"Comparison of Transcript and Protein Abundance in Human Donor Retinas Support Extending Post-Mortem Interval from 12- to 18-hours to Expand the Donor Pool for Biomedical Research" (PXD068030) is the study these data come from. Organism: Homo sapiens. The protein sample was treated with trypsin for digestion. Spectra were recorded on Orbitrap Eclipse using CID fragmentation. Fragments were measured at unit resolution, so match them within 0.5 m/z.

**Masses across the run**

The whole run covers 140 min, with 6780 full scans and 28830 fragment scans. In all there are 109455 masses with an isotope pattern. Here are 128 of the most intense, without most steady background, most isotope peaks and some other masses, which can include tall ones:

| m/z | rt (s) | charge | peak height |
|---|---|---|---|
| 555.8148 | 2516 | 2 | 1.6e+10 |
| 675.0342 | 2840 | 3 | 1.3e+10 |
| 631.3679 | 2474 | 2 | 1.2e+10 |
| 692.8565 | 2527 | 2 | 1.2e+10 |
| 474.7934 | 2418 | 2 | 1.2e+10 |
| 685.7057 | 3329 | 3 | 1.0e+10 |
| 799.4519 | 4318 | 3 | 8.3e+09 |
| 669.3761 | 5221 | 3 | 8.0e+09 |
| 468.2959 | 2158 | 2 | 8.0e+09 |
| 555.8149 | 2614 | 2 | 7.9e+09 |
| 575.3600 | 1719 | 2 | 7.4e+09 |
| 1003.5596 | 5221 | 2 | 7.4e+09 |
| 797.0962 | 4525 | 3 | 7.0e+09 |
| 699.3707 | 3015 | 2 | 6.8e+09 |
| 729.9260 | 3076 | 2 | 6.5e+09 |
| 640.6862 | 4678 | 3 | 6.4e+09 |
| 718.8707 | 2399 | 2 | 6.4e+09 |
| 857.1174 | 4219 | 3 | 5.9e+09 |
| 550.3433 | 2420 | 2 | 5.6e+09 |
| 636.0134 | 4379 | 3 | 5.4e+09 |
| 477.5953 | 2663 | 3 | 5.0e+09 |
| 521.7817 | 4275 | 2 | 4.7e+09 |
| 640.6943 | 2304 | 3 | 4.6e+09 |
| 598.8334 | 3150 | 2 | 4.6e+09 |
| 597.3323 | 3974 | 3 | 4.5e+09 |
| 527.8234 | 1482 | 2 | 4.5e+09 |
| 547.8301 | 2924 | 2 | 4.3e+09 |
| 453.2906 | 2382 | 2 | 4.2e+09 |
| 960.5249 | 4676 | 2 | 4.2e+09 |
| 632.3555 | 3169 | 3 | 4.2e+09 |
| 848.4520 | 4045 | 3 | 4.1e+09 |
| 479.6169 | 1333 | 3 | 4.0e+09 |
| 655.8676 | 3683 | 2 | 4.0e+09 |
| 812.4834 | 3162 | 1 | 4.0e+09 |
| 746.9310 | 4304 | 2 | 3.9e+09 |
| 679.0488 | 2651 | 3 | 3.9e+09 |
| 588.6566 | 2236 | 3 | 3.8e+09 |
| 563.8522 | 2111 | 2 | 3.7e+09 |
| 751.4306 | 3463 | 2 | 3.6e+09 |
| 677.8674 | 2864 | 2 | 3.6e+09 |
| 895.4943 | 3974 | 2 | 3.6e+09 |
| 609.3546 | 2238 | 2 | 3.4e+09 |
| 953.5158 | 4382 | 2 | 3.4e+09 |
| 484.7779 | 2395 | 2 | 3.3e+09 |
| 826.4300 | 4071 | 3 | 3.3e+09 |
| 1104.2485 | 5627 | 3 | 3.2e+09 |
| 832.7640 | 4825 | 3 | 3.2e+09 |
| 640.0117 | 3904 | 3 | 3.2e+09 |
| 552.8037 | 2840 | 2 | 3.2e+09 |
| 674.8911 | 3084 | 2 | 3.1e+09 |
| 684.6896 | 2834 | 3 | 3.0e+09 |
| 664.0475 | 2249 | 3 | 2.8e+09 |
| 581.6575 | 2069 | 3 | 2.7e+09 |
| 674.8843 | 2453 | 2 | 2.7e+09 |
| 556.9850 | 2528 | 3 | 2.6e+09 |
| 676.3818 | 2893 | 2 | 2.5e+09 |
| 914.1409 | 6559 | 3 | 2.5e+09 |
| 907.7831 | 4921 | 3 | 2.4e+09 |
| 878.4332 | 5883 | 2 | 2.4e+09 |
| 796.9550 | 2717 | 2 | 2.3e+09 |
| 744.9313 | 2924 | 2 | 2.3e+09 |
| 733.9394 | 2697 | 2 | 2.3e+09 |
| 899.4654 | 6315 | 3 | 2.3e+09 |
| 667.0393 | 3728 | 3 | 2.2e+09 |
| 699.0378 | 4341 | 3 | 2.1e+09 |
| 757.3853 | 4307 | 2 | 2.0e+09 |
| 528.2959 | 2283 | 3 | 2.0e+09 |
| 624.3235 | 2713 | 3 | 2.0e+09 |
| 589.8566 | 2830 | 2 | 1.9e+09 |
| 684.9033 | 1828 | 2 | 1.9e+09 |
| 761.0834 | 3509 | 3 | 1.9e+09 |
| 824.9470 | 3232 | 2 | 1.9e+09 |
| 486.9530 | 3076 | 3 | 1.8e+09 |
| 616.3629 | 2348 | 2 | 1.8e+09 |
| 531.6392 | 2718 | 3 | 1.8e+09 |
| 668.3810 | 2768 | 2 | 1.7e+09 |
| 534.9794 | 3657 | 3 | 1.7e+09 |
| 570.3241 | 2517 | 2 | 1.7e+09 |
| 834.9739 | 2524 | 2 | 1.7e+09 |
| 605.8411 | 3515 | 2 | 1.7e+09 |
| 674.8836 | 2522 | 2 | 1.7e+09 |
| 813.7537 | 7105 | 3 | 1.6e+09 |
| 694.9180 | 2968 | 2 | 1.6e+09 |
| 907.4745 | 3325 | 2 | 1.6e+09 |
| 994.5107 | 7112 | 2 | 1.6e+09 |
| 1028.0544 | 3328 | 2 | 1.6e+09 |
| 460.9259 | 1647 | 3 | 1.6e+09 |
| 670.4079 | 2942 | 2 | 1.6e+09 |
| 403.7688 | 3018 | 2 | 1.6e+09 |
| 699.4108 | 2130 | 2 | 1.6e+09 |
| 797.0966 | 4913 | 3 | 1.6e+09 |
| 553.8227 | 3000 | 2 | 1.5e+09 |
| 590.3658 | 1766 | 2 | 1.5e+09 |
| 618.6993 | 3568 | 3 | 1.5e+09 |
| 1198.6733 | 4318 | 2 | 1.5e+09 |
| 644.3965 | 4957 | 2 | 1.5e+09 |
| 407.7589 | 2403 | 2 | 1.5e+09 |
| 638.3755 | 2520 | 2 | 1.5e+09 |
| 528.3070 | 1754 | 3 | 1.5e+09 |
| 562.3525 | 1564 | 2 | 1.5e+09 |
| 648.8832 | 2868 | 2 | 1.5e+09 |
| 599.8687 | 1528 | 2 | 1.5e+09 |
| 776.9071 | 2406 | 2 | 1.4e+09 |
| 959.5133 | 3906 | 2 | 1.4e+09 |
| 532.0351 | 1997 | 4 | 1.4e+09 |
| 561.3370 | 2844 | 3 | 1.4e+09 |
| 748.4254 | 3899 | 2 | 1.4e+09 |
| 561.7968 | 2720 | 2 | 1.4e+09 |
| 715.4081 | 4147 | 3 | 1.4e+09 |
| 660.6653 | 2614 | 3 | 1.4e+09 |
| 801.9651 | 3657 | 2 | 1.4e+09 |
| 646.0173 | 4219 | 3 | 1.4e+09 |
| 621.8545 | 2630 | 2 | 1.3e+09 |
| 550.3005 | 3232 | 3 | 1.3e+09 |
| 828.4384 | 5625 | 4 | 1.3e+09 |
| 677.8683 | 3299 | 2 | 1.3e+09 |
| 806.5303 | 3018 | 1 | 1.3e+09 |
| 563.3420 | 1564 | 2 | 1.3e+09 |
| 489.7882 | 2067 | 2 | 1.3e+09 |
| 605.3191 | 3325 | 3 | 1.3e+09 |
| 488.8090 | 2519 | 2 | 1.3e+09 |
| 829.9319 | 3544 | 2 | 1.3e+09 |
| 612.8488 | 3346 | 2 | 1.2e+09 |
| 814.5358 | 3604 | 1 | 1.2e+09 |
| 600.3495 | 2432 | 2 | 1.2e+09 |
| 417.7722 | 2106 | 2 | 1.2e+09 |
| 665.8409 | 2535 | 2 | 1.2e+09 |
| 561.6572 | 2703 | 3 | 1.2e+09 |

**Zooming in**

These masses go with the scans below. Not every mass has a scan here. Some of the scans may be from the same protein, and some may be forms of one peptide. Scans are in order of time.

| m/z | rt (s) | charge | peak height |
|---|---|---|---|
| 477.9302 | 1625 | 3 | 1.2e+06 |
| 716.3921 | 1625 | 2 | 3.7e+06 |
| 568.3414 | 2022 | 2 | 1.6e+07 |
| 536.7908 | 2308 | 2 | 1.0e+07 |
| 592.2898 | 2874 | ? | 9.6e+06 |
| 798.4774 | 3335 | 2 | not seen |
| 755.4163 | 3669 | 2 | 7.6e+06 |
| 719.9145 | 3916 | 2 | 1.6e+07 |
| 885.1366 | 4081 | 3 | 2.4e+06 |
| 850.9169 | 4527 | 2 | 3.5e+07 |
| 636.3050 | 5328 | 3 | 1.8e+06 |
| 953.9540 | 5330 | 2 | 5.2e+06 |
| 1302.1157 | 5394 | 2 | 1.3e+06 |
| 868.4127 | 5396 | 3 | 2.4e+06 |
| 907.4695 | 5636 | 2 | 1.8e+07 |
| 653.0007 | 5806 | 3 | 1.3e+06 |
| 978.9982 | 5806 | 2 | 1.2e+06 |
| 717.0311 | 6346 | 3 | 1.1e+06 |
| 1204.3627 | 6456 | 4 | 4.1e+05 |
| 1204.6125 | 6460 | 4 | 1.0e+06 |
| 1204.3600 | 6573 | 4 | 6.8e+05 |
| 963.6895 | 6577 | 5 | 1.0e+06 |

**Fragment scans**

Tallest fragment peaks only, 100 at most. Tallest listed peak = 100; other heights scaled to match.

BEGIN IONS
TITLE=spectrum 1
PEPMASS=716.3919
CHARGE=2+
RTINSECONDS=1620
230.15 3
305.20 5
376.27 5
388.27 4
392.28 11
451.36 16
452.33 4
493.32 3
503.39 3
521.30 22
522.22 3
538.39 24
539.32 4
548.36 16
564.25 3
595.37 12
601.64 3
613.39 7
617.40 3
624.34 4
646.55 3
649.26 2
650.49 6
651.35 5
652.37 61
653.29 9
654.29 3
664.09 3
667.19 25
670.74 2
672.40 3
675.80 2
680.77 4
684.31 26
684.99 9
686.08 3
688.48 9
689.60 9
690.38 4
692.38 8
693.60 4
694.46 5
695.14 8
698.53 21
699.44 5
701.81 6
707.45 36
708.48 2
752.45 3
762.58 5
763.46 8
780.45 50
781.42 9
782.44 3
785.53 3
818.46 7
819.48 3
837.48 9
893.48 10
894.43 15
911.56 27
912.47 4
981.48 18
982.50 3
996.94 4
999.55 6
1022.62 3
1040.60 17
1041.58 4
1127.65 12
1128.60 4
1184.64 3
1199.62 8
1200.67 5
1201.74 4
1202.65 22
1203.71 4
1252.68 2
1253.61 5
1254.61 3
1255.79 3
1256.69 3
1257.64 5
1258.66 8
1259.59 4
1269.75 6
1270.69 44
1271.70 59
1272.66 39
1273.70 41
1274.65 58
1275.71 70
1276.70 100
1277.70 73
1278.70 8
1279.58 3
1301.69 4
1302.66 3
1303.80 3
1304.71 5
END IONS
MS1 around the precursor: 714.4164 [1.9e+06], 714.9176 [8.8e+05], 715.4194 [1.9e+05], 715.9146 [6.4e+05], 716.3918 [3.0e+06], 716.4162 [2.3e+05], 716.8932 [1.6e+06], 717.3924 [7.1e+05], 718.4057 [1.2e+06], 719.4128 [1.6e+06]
Assignment: [TMTpro]-SEMQGGSK[TMTpro] 99%
Source protein: Transcription elongation factor A protein-like 2 (TCEAL2, Q9H3H9)
Interpreted peaks: 451.36 [y1], 538.39 [y2], 595.37 [y3], 780.45 [y5], 911.56 [y6], 1040.60 [y7], 392.28 [b1], 521.30 [b2], 837.48 [b5], 894.43 [b6], 981.48 [b7], 893.48 [y6-H2O], 1022.62 [y7-H2O], 503.39 [b2-H2O], 493.32 [a2], 624.34 [a3], 752.45 [a4], 652.37 [y4 or b3], 763.46 [y5-NH3 or b4-NH3], 707.45 [prec-H2O 2+], 452.33 [y1 13C], 522.22 [b2 13C], 539.32 [y2 13C], 781.42 [y5 13C], 912.47 [y6 13C], 982.50 [b7 13C], 1041.58 [y7 13C]

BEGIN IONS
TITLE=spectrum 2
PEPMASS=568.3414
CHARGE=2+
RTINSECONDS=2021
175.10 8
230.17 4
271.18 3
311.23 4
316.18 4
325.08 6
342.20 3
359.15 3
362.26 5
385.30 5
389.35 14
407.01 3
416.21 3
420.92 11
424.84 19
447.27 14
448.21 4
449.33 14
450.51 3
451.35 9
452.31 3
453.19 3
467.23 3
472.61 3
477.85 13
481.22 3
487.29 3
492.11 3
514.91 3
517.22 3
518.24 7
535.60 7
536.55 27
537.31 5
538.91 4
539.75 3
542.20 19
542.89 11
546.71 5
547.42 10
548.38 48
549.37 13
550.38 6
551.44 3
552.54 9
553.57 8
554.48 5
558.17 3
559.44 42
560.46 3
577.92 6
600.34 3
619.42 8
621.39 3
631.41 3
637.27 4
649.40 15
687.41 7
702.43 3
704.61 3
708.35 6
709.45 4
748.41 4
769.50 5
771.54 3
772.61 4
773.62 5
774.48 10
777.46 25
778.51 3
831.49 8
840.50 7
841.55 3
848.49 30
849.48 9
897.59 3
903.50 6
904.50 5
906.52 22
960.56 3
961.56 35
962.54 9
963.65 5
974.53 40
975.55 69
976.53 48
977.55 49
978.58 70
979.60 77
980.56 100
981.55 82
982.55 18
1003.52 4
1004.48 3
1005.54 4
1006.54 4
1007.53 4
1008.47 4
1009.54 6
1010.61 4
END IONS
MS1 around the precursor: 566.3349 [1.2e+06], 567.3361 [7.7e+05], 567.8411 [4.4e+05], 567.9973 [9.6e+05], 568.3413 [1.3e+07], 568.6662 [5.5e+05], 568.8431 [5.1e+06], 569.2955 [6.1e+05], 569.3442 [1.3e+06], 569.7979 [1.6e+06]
Assignment: [TMTpro]-GSSIQALR 99%
Source protein: Spectrin alpha chain, non-erythrocytic 1 (SPTAN1, Q13813)
Interpreted peaks: 175.10 [y1], 487.29 [y4], 600.34 [y5], 687.41 [y6], 774.48 [y7], 362.26 [b1], 449.33 [b2], 649.40 [b4], 777.46 [b5], 848.49 [b6], 961.56 [b7], 271.18 [y2-NH3], 342.20 [y3-NH3], 518.24 [b3-H2O], 631.41 [b4-H2O], 831.49 [b6-NH3], 559.44 [prec-H2O 2+], 450.51 [b2 13C], 778.51 [b5 13C], 849.48 [b6 13C], 962.54 [b7 13C]

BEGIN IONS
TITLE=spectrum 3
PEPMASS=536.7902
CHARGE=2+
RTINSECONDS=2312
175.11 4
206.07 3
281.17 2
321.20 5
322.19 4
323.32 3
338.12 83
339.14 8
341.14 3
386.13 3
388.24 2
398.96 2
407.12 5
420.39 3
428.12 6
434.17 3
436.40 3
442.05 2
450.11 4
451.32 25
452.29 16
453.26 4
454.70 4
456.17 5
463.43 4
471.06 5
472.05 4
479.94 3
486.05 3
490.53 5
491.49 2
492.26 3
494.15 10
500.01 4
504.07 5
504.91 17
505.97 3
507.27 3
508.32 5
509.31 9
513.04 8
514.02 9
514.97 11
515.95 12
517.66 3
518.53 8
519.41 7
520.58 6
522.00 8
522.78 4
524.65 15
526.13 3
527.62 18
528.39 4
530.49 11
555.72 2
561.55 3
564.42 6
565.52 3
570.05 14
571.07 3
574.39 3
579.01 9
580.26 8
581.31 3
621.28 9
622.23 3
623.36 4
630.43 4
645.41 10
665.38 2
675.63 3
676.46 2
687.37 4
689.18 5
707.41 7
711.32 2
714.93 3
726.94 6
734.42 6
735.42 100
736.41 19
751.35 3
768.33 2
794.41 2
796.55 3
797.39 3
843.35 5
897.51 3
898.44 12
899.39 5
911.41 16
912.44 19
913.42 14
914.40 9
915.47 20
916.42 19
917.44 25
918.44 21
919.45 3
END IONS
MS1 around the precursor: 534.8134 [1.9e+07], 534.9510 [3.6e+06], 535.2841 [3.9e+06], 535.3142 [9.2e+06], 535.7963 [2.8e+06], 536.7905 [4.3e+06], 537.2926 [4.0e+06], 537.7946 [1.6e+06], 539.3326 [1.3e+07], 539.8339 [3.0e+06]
Assignment: no confident match

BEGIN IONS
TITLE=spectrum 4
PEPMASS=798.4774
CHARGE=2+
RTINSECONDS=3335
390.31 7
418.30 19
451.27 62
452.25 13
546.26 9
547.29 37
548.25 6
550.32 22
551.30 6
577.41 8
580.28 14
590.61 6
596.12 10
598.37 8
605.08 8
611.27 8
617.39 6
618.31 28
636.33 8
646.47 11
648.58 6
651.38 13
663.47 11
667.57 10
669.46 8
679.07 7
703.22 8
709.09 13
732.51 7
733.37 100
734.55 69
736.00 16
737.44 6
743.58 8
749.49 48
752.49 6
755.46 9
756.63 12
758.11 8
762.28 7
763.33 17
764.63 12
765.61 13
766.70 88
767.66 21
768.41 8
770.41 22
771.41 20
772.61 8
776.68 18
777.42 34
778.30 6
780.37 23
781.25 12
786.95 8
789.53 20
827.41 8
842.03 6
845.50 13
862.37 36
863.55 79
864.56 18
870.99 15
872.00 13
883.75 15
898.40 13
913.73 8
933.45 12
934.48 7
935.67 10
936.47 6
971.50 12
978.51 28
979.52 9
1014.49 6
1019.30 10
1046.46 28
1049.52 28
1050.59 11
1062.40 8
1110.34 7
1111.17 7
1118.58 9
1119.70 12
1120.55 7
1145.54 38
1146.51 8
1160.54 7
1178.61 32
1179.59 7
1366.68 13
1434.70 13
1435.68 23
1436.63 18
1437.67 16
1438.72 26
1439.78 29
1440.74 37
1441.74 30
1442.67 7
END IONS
Assignment: [TMTpro]-IEAN[Deamidated]EALVK[TMTpro] 99%
Source protein: ATP synthase F(1) complex subunit delta, mitochondrial (ATP5F1D, P30049)
Interpreted peaks: 451.27 [y1], 550.32 [y2], 663.47 [y3], 863.55 [y5], 978.51 [y6], 1049.52 [y7], 1178.61 [y8], 418.30 [b1], 547.29 [b2], 618.31 [b3], 733.37 [b4], 862.37 [b5], 933.45 [b6], 1046.46 [b7], 1145.54 [b8], 1160.54 [y8-H2O], 390.31 [a1], 789.53 [prec-H2O 2+], 452.25 [y1 13C], 548.25 [b2 13C], 551.30 [y2 13C], 864.56 [y5 13C], 934.48 [b6 13C], 979.52 [y6 13C], 1050.59 [y7 13C], 1146.51 [b8 13C], 1179.59 [y8 13C]

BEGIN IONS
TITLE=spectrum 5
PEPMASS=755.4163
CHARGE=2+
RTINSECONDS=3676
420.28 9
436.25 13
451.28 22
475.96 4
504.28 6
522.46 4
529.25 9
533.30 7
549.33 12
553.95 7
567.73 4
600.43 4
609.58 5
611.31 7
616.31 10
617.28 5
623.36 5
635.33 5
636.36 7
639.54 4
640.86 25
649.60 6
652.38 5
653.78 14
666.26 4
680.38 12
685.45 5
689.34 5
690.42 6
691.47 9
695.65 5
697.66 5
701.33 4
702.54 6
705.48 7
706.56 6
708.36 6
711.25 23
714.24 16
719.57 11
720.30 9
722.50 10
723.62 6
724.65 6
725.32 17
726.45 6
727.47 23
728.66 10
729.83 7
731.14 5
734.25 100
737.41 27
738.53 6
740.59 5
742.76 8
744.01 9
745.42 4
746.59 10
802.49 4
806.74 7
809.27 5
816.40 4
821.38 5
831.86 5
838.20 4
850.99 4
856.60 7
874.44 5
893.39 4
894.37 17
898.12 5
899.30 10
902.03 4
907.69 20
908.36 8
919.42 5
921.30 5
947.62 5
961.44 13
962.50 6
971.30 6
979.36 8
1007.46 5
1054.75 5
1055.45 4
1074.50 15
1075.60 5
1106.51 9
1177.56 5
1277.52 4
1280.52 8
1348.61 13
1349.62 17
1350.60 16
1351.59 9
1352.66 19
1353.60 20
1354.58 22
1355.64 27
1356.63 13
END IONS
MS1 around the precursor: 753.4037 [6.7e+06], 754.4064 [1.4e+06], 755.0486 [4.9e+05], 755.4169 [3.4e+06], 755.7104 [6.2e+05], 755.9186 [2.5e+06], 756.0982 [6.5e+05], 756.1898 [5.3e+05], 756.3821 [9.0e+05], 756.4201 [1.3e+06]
Assignment: [TMTpro]-MISEELVAASR 90%
Source protein: Leucine-rich repeat and WD repeat-containing protein 1 (LRWD1, Q9UFC0)
Interpreted peaks: 616.31 [y6], 745.42 [y7], 874.44 [y8], 961.44 [y9], 1074.50 [y10], 436.25 [b1], 549.33 [b2], 636.36 [b3], 894.37 [b5], 1007.46 [b6], 1106.51 [b7], 1177.56 [b8], 737.41 [a4], 746.59 [prec-H2O 2+], 617.28 [y6 13C], 962.50 [y9 13C], 1075.60 [y10 13C]

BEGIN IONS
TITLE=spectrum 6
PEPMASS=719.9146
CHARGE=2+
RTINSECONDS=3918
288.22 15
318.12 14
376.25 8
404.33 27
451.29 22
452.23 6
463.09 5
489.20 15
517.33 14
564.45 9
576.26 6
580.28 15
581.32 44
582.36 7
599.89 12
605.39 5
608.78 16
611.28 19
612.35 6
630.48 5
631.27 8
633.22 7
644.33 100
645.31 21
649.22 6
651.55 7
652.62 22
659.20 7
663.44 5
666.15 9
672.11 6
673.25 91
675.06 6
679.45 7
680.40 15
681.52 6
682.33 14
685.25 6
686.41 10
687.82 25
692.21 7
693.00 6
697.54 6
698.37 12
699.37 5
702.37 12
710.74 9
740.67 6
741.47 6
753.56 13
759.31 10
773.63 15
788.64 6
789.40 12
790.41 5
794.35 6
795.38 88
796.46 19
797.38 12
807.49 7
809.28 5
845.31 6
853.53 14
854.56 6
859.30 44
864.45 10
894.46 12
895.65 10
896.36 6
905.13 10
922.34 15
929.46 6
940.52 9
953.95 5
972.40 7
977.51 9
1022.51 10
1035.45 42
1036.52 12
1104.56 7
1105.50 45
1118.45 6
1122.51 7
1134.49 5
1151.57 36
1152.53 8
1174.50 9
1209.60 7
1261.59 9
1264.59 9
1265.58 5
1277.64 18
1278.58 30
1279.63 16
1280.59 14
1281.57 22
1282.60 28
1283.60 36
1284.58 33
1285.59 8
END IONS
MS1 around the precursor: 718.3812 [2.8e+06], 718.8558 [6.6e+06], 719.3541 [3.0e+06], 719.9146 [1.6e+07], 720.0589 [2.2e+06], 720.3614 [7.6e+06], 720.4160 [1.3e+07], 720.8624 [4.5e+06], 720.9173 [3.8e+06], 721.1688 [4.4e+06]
Assignment: [TMTpro]-VLYDVQELR 99%
Source protein: Annexin A4 (ANXA4, P09525)
Interpreted peaks: 288.22 [y2], 644.33 [y5], 759.31 [y6], 922.34 [y7], 1035.45 [y8], 404.33 [b1], 517.33 [b2], 680.40 [b3], 795.38 [b4], 894.46 [b5], 1022.51 [b6], 1151.57 [b7], 1264.59 [b8], 1134.49 [b7-NH3], 376.25 [a1], 710.74 [prec-H2O 2+], 645.31 [y5 13C], 681.52 [b3 13C], 796.46 [b4 13C], 1036.52 [y8 13C], 1152.53 [b7 13C], 1265.58 [b8 13C]

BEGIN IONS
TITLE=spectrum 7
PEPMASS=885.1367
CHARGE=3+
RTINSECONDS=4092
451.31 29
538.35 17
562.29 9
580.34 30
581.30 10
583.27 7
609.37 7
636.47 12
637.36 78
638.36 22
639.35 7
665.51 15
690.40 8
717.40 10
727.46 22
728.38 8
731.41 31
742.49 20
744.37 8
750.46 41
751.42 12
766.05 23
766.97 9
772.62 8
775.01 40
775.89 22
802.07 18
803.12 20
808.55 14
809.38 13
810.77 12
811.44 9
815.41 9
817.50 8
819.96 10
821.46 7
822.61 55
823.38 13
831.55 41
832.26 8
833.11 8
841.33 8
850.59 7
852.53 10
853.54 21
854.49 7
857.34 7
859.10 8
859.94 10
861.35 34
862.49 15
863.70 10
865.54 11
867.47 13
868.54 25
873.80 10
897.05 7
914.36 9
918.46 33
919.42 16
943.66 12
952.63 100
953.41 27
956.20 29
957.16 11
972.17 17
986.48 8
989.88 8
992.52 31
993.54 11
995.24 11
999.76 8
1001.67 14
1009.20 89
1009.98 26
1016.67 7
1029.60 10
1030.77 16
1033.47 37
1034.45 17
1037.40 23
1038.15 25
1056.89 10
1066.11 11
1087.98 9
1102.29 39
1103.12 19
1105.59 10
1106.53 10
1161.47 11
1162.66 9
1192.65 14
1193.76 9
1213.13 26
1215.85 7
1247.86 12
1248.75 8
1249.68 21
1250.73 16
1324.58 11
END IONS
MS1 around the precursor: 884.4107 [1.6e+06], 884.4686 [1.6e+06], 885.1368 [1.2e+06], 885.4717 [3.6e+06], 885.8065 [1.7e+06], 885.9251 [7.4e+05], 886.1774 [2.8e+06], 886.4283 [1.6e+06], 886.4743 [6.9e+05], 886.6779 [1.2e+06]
Assignment: [TMTpro]-QEQIDN[Deamidated]QYHSLLELGEK[TMTpro] 95%
Source protein: a variant or close relative of Spectrin alpha chain, non-erythrocytic 1 (SPTAN1, Q13813)
Interpreted peaks: 451.31 [y1], 580.34 [y2], 637.36 [y3], 750.46 [y4], 992.52 [y6], 1105.59 [y7], 1192.65 [y8], 665.51 [y9 2+], 811.44 [y11 2+], 868.54 [y12 2+], 562.29 [b2], 690.40 [b3], 918.46 [b5], 1033.47 [b6], 1161.47 [b7], 1324.58 [b8], 731.41 [b9 2+], 775.01 [b10 2+], 831.55 [b11 2+], 952.63 [b13 2+], 1009.20 [b14 2+], 1102.29 [b16 2+], 822.61 [b11-H2O 2+], 581.30 [y2 13C], 638.36 [y3 13C], 751.42 [y4 13C], 919.42 [b5 13C], 993.54 [y6 13C], 1034.45 [b6 13C], 1162.66 [b7 13C], 1193.76 [y8 13C]

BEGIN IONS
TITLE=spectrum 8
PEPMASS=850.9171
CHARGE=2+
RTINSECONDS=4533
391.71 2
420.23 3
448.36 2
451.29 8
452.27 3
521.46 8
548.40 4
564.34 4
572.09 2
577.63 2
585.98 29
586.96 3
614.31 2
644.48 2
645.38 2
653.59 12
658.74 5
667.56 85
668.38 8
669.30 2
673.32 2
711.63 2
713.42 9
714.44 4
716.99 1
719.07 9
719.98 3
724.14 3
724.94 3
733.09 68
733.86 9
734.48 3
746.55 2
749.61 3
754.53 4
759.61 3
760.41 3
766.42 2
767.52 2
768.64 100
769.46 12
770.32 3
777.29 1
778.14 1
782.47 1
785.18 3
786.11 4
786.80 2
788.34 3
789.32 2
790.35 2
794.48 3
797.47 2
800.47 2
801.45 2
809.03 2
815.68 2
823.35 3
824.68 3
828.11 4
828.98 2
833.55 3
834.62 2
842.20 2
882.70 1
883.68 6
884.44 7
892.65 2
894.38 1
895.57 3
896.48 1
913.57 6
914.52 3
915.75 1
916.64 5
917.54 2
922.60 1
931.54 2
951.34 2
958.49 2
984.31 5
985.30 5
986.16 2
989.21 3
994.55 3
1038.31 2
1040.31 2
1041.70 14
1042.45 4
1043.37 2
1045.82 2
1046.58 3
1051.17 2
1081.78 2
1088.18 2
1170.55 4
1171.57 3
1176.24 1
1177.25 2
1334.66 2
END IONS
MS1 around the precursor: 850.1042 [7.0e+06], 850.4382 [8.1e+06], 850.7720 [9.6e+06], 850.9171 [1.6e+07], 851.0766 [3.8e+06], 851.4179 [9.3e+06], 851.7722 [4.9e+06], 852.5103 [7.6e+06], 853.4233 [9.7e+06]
Assignment: [TMTpro]-DGHVSLQEYMAF 99%
Source protein: Spectrin alpha chain, non-erythrocytic 1 (SPTAN1, Q13813)
Interpreted peaks: 788.34 [y6], 420.23 [b1], 614.31 [b3], 713.42 [b4], 800.47 [b5], 913.57 [b6], 1041.70 [b7], 1170.55 [b8], 585.98 [b8 2+], 667.56 [b9 2+], 733.09 [b10 2+], 768.64 [b11 2+], 884.44 [y7-NH3], 895.57 [b6-H2O], 714.44 [b4 13C], 789.32 [y6 13C], 896.48 [b6-H2O 13C], 914.52 [b6 13C], 1171.57 [b8 13C]

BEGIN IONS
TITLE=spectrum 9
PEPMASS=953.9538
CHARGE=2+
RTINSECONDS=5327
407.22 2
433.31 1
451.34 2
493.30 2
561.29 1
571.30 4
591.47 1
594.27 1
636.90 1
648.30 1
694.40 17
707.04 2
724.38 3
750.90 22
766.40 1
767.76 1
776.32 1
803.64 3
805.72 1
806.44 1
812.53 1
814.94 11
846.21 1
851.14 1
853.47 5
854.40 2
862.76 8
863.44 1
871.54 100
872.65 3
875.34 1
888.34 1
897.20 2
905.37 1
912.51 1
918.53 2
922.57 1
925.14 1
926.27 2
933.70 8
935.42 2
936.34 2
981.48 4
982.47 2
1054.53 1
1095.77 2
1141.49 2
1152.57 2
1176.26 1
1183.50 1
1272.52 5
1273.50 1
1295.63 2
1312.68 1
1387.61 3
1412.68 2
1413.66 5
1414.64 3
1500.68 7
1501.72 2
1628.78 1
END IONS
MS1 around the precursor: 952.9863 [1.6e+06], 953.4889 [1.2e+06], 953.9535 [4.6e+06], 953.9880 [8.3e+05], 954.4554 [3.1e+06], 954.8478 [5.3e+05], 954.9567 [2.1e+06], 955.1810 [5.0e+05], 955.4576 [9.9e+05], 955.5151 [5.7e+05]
Assignment: [TMTpro]-QQYEQC[Carbamidomethyl]MDLQLF 90%
Source protein: Spectrin alpha chain, non-erythrocytic 1 (SPTAN1, Q13813)
Interpreted peaks: 407.22 [y3], 724.38 [b3], 853.47 [b4], 981.48 [b5], 1272.52 [b7], 1387.61 [b8], 1500.68 [b9], 871.54 [b11 2+], 854.40 [b4 13C], 982.47 [b5 13C], 1273.50 [b7 13C], 1501.72 [b9 13C]

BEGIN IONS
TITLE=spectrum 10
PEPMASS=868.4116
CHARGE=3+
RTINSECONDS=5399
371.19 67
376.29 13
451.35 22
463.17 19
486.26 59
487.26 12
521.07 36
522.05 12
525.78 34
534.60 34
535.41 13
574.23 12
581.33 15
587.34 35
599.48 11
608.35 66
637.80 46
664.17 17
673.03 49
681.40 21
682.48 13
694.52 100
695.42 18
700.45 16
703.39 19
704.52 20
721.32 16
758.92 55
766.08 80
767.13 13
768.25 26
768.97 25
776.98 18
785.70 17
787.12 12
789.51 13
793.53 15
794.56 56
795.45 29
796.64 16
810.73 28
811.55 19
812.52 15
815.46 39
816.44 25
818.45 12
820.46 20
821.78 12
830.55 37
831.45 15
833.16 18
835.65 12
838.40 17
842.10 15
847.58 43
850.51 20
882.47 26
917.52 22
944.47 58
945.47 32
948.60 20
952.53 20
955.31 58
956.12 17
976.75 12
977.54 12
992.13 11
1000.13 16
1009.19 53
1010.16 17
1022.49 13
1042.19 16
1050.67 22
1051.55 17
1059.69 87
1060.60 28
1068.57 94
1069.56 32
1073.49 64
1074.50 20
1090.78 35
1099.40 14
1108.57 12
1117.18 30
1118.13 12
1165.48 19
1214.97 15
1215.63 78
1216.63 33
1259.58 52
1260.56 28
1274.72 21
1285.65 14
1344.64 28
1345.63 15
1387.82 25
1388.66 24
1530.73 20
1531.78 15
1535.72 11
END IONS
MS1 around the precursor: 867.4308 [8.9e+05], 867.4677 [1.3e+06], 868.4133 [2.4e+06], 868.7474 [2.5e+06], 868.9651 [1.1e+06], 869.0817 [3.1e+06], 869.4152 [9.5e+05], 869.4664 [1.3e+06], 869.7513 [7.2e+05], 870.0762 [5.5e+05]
Assignment: [TMTpro]-ASAFNSWFEN[Deamidated]AEEDLTDPVR 90%
Source protein: Spectrin alpha chain, non-erythrocytic 1 (SPTAN1, Q13813)
Interpreted peaks: 371.19 [y3], 486.26 [y4], 587.34 [y5], 700.45 [y6], 815.46 [y7], 944.47 [y8], 1073.49 [y9], 1259.58 [y11], 1535.72 [y13], 376.29 [b1], 681.40 [b4], 882.47 [b6], 1068.57 [b7], 1215.63 [b8], 1344.64 [b9], 1530.73 [b11], 766.08 [b11 2+], 830.55 [b12 2+], 952.53 [b14 2+], 1009.19 [b15 2+], 1059.69 [b16 2+], 1117.18 [b17 2+], 1165.48 [b18 2+], 721.32 [b10-H2O 2+], 1000.13 [b15-H2O 2+], 487.26 [y4 13C], 816.44 [y7 13C], 945.47 [y8 13C], 1069.56 [b7 13C], 1074.50 [y9 13C], 1216.63 [b8 13C], 1260.56 [y11 13C], 1345.63 [b9 13C], 1531.78 [b11 13C]

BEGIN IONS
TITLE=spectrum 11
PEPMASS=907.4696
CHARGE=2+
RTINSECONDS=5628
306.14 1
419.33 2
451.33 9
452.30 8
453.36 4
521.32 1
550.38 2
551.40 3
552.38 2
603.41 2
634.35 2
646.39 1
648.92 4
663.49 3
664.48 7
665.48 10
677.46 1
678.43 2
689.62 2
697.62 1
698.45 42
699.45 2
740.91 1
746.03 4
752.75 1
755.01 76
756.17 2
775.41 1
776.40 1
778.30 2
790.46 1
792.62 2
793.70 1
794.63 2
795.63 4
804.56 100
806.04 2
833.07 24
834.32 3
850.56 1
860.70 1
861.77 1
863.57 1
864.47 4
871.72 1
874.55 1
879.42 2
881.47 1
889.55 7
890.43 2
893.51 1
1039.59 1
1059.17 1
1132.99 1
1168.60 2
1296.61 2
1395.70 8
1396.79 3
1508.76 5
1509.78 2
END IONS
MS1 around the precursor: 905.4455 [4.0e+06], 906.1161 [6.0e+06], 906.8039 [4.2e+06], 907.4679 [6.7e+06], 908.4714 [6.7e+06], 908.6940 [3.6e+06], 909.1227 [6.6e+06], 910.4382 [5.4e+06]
Assignment: [TMTpro]-SELSGNFEQVIVGM 90%
Source protein: Annexin A4 (ANXA4, P09525)
Interpreted peaks: 419.33 [y4], 634.35 [b3], 1296.61 [b9], 1395.70 [b10], 1508.76 [b11], 864.47 [a6], 1396.79 [b10 13C], 1509.78 [b11 13C]

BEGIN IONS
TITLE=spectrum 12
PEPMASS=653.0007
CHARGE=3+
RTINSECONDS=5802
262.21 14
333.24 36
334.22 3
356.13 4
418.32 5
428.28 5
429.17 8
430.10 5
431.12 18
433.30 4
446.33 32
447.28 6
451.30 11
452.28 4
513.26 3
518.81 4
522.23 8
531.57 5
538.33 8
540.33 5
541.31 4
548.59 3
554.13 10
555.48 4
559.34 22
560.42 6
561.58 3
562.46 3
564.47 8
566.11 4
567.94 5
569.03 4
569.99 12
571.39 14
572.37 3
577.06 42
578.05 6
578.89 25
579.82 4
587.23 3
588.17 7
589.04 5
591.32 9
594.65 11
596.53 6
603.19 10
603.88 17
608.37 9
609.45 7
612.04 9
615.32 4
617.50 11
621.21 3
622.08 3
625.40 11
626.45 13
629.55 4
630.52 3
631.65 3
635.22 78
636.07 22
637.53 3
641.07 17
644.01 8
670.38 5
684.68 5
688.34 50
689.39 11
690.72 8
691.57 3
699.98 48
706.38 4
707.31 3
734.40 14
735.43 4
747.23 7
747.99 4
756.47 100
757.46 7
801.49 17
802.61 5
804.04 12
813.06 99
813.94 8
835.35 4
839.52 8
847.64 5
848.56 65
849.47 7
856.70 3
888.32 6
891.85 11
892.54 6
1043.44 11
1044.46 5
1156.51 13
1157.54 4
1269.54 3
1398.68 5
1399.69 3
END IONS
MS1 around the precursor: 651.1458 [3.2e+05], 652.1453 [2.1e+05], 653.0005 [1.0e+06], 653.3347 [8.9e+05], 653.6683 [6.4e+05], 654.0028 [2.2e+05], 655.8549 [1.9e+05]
Assignment: [TMTpro]-GAGTDEGC[Trioxidation]LIEILASR 90%
Source protein: Annexin A4 (ANXA4, P09525)
Interpreted peaks: 262.21 [y2], 333.24 [y3], 446.33 [y4], 559.34 [y5], 688.34 [y6], 801.49 [y7], 734.40 [y13 2+], 433.30 [b2], 591.32 [b4], 706.38 [b5], 835.35 [b6], 892.54 [b7], 1043.44 [b8], 522.23 [b8 2+], 1156.51 [b9], 578.89 [b9 2+], 1269.54 [b10], 635.22 [b10 2+], 1398.68 [b11], 699.98 [b11 2+], 756.47 [b12 2+], 813.06 [b13 2+], 848.56 [b14 2+], 891.85 [b15 2+], 428.28 [y4-H2O], 670.38 [y6-H2O], 617.50 [y11-H2O 2+], 569.99 [b9-H2O 2+], 804.04 [b13-H2O 2+], 626.45 [y11 2+ or b10-H2O 2+], 447.28 [y4 13C], 560.42 [y5 13C], 689.39 [y6 13C], 802.61 [y7 13C], 1044.46 [b8 13C], 1157.54 [b9 13C], 1399.69 [b11 13C]

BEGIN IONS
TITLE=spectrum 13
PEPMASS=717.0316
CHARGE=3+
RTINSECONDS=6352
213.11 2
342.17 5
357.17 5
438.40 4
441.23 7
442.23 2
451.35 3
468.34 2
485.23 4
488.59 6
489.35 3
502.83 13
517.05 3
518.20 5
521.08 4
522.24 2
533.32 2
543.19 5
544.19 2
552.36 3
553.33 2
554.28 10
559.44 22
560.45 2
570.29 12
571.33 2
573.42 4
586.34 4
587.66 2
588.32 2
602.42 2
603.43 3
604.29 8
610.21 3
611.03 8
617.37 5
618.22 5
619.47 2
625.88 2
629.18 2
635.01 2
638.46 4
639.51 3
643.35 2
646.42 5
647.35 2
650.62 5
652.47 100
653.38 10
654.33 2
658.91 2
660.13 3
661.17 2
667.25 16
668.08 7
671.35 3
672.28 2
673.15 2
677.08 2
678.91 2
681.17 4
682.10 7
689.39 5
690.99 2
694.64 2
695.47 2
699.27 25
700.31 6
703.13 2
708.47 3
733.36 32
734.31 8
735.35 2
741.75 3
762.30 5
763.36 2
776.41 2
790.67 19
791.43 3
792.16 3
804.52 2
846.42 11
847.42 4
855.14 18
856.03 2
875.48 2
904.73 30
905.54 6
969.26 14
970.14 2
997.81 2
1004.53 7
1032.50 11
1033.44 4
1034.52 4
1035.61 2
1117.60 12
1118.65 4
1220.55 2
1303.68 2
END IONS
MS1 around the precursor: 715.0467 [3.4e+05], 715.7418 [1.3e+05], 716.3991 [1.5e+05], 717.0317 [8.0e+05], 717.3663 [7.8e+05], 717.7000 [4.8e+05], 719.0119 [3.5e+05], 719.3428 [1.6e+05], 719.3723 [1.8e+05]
Assignment: [TMTpro]-NVEDIELWLYEVEGH 99%
Source protein: Spectrin alpha chain, non-erythrocytic 1 (SPTAN1, Q13813)
Interpreted peaks: 213.11 [y2], 342.17 [y3], 441.23 [y4], 570.29 [y5], 733.36 [y6], 846.42 [y7], 1032.50 [y8], 573.42 [y9 2+], 875.48 [b5], 1004.53 [b6], 502.83 [b6 2+], 1117.60 [b7], 559.44 [b7 2+], 1303.68 [b8], 652.47 [b8 2+], 790.67 [b10 2+], 855.14 [b11 2+], 904.73 [b12 2+], 969.26 [b13 2+], 442.23 [y4 13C], 571.33 [y5 13C], 734.31 [y6 13C], 847.42 [y7 13C], 1033.44 [y8 13C], 1118.65 [b7 13C]

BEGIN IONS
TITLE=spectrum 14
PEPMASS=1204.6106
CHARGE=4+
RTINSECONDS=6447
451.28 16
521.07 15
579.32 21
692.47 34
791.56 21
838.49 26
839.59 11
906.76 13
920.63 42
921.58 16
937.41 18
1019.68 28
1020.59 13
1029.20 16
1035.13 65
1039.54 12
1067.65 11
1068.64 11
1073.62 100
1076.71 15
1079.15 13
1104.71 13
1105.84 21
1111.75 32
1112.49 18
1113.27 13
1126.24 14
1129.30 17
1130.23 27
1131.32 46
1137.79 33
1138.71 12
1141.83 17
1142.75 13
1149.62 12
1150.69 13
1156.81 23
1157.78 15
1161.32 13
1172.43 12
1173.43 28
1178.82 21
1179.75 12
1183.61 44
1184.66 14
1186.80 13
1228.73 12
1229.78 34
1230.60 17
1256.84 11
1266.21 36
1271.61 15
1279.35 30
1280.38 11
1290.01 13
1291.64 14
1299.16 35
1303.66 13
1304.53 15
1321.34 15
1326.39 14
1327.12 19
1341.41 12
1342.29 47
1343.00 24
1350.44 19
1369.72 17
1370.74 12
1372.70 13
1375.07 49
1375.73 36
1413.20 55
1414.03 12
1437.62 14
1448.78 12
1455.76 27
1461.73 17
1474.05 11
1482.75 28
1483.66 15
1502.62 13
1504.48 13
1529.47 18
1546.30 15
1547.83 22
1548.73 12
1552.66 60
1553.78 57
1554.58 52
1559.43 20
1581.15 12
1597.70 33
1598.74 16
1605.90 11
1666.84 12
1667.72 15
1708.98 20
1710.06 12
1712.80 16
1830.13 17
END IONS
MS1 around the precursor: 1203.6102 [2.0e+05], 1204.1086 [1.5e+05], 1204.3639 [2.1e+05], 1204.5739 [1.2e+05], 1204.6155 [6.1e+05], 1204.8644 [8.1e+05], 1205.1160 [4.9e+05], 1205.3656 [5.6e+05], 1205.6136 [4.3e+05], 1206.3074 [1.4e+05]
Assignment: [TMTpro]-EC[Carbamidomethyl]EDVMDWIN[Deamidated]DK[TMTpro]EAIVTSEELGQDLEHVEVLQK[TMTpro] at M+1 85%; alternatively [TMTpro]-EC[Carbamidomethyl]EDVMDWINDK[TMTpro]EAIVTSEELGQ[Deamidated]DLEHVEVLQK[TMTpro] at M+1 5%
Source protein: Spectrin alpha chain, non-erythrocytic 1 (SPTAN1, Q13813)
Interpreted peaks (best match): 451.28 [y1], 692.47 [y3], 791.56 [y4], 920.63 [y5], 1019.68 [y6], 1156.81 [y7], 906.76 [y13 2+], 1079.15 [y16 2+], 1035.13 [y22 3+], 1666.84 [y24 2+], 1111.75 [y24 3+], 838.49 [b4], 937.41 [b5], 1068.64 [b6], 1183.61 [b7], 1482.75 [b9], 1597.70 [b10], 1712.80 [b11], 1137.79 [b13 2+], 1229.78 [b15 2+], 1279.35 [b16 2+], 1708.98 [b24 2+], 1830.13 [b26 2+], 1266.21 [b27 3+], 1299.16 [b28 3+], 1342.29 [b29 3+], 1375.07 [b30 3+], 839.59 [b4 13C], 921.58 [y5 13C], 1020.59 [y6 13C], 1157.78 [y7 13C], 1184.66 [b7 13C], 1483.66 [b9 13C], 1598.74 [b10 13C]

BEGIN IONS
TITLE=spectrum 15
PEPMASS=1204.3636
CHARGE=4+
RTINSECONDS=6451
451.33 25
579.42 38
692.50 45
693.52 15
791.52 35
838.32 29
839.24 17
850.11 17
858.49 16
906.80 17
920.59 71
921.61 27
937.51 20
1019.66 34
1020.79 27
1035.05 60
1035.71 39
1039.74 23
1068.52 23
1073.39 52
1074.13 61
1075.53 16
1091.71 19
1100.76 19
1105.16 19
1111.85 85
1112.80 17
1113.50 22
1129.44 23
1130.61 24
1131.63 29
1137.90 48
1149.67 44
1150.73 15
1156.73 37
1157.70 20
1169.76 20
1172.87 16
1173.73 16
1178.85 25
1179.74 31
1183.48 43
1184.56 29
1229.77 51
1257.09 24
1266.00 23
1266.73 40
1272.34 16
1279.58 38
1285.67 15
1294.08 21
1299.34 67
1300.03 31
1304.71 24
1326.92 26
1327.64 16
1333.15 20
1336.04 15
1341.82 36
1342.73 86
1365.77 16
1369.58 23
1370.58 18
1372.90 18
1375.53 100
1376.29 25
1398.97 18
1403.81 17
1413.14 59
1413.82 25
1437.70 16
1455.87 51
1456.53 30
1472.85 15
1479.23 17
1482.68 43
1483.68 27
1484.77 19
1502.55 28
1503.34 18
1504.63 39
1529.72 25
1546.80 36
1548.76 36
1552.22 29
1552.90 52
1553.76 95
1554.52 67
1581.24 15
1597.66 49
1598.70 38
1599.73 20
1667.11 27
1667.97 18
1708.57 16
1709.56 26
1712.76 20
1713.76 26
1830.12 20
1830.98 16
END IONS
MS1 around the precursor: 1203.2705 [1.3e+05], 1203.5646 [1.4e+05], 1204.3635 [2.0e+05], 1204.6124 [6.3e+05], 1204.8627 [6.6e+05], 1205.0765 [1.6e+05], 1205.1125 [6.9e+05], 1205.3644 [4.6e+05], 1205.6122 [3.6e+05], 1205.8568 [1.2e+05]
Assignment: [TMTpro]-EC[Carbamidomethyl]EDVMDWIN[Deamidated]DK[TMTpro]EAIVTSEELGQDLEHVEVLQK[TMTpro] 85%
Source protein: Spectrin alpha chain, non-erythrocytic 1 (SPTAN1, Q13813)
Interpreted peaks: 451.33 [y1], 579.42 [y2], 692.50 [y3], 791.52 [y4], 920.59 [y5], 1019.66 [y6], 1156.73 [y7], 1285.67 [y8], 1398.97 [y9], 850.11 [y12 2+], 1035.71 [y15 2+], 1552.22 [y22 2+], 1035.05 [y22 3+], 1667.11 [y24 2+], 1111.85 [y24 3+], 1149.67 [y25 3+], 838.32 [b4], 937.51 [b5], 1068.52 [b6], 1183.48 [b7], 1369.58 [b8], 1482.68 [b9], 1597.66 [b10], 1712.76 [b11], 1137.90 [b13 2+], 1229.77 [b15 2+], 1279.58 [b16 2+], 1437.70 [b19 2+], 1502.55 [b20 2+], 1830.12 [b26 2+], 1299.34 [b28 3+], 1073.39 [y23 3+ or b12 2+], 693.52 [y3 13C], 839.24 [b4 13C], 921.61 [y5 13C], 1020.79 [y6 13C], 1157.70 [y7 13C], 1184.56 [b7 13C], 1370.58 [b8 13C], 1483.68 [b9 13C], 1598.70 [b10 13C], 1713.76 [b11 13C]

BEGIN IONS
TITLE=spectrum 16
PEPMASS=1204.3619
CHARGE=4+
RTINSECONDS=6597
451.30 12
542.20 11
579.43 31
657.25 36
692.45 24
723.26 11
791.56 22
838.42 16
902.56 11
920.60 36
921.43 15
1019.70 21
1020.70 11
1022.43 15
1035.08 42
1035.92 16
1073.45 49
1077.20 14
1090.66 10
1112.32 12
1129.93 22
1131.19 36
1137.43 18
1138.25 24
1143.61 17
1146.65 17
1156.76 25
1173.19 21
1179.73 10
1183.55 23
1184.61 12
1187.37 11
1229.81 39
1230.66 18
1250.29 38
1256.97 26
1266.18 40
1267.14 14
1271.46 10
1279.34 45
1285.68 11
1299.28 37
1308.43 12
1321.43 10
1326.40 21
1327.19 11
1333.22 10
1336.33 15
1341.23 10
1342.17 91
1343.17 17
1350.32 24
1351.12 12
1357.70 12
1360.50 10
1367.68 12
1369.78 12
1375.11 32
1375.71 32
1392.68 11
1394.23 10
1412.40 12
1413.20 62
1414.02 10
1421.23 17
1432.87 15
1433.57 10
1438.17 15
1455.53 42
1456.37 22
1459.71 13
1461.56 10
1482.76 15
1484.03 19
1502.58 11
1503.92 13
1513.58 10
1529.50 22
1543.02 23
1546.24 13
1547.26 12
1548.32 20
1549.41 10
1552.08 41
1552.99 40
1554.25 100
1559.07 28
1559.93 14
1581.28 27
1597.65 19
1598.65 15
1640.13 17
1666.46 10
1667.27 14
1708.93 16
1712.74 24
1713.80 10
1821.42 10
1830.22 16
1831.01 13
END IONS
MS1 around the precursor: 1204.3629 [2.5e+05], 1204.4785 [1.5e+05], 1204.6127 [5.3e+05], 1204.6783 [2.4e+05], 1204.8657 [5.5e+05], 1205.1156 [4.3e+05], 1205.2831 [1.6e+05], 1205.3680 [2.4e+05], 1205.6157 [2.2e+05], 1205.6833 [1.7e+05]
Same precursor as scan 15, but 2 min later. Recurring here: scan 15's y3, y4, y5, y6, y7, y8, y22 2+ and y22 3+.
Assignment: [TMTpro]-EC[Carbamidomethyl]EDVMDWIN[Deamidated]DK[TMTpro]EAIVTSEELGQDLEHVEVLQK[TMTpro] 90%
Source protein: Spectrin alpha chain, non-erythrocytic 1 (SPTAN1, Q13813)
Interpreted peaks: 451.30 [y1], 579.43 [y2], 692.45 [y3], 791.56 [y4], 920.60 [y5], 1019.70 [y6], 1156.76 [y7], 1285.68 [y8], 1129.93 [y17 2+], 1271.46 [y20 2+], 1552.08 [y22 2+], 1035.08 [y22 3+], 723.26 [b3], 838.42 [b4], 1183.55 [b7], 1482.76 [b9], 1597.65 [b10], 1712.74 [b11], 1173.19 [b14 2+], 1229.81 [b15 2+], 1279.34 [b16 2+], 1438.17 [b19 2+], 1502.58 [b20 2+], 1559.07 [b21 2+], 1708.93 [b24 2+], 1830.22 [b26 2+], 1266.18 [b27 3+], 1299.28 [b28 3+], 1342.17 [b29 3+], 1375.11 [b30 3+], 1455.53 [b32 3+], 902.56 [y5-H2O], 1073.45 [y23 3+ or b12 2+], 921.43 [y5 13C], 1020.70 [y6 13C], 1184.61 [b7 13C], 1598.65 [b10 13C], 1713.80 [b11 13C]

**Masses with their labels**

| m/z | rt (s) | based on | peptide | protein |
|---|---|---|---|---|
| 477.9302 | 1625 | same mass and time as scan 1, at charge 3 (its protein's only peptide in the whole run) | [TMTpro]-SEMQGGSK[TMTpro] | TCEAL2 (rests on one peptide) |
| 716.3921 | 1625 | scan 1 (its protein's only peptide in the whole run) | [TMTpro]-SEMQGGSK[TMTpro] | TCEAL2 (rests on one peptide) |
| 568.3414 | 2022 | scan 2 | [TMTpro]-GSSIQALR | SPTAN1 |
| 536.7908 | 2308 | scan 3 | not assigned | - |
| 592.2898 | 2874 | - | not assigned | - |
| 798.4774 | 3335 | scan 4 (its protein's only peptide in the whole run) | [TMTpro]-IEAN[Deamidated]EALVK[TMTpro] | ATP5F1D (rests on one peptide) |
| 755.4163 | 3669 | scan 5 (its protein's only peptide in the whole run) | [TMTpro]-MISEELVAASR | LRWD1 (rests on one peptide) |
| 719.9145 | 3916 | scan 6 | [TMTpro]-VLYDVQELR | ANXA4 |
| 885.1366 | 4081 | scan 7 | [TMTpro]-QEQIDN[Deamidated]QYHSLLELGEK[TMTpro] | a variant or close relative of SPTAN1 |
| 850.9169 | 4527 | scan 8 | [TMTpro]-DGHVSLQEYMAF | SPTAN1 |
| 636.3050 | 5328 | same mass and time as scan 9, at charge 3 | [TMTpro]-QQYEQC[Carbamidomethyl]MDLQLF | SPTAN1 |
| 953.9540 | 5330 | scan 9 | [TMTpro]-QQYEQC[Carbamidomethyl]MDLQLF | SPTAN1 |
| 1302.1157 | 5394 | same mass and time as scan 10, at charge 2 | [TMTpro]-ASAFNSWFEN[Deamidated]AEEDLTDPVR | SPTAN1 |
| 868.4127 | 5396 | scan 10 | [TMTpro]-ASAFNSWFEN[Deamidated]AEEDLTDPVR | SPTAN1 |
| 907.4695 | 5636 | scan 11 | [TMTpro]-SELSGNFEQVIVGM | ANXA4 |
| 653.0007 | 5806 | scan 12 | [TMTpro]-GAGTDEGC[Trioxidation]LIEILASR | ANXA4 |
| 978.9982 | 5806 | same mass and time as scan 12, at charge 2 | [TMTpro]-GAGTDEGC[Trioxidation]LIEILASR | ANXA4 |
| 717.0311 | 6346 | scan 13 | [TMTpro]-NVEDIELWLYEVEGH | SPTAN1 |
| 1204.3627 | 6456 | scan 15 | [TMTpro]-EC[Carbamidomethyl]EDVMDWIN[Deamidated]DK[TMTpro]EAIVTSEELGQDLEHVEVLQK[TMTpro] | SPTAN1 |
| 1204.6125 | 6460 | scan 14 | [TMTpro]-EC[Carbamidomethyl]EDVMDWIN[Deamidated]DK[TMTpro]EAIVTSEELGQDLEHVEVLQK[TMTpro] at M+1 | SPTAN1 |
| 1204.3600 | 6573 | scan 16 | [TMTpro]-EC[Carbamidomethyl]EDVMDWIN[Deamidated]DK[TMTpro]EAIVTSEELGQDLEHVEVLQK[TMTpro] | SPTAN1 |
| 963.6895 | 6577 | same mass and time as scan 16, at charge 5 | [TMTpro]-EC[Carbamidomethyl]EDVMDWIN[Deamidated]DK[TMTpro]EAIVTSEELGQDLEHVEVLQK[TMTpro] | SPTAN1 |

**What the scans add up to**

- Scans 2, 7, 8, 9, 10, 13, 14, 15 and 16: 7 peptides of Spectrin alpha chain, non-erythrocytic 1 (SPTAN1, Q13813) or of its close relatives.
- Scans 6, 11 and 12: 3 peptides of Annexin A4 (ANXA4, P09525). These scans cover residues 70-83, 88-96 and 101-116 of its 319 residues.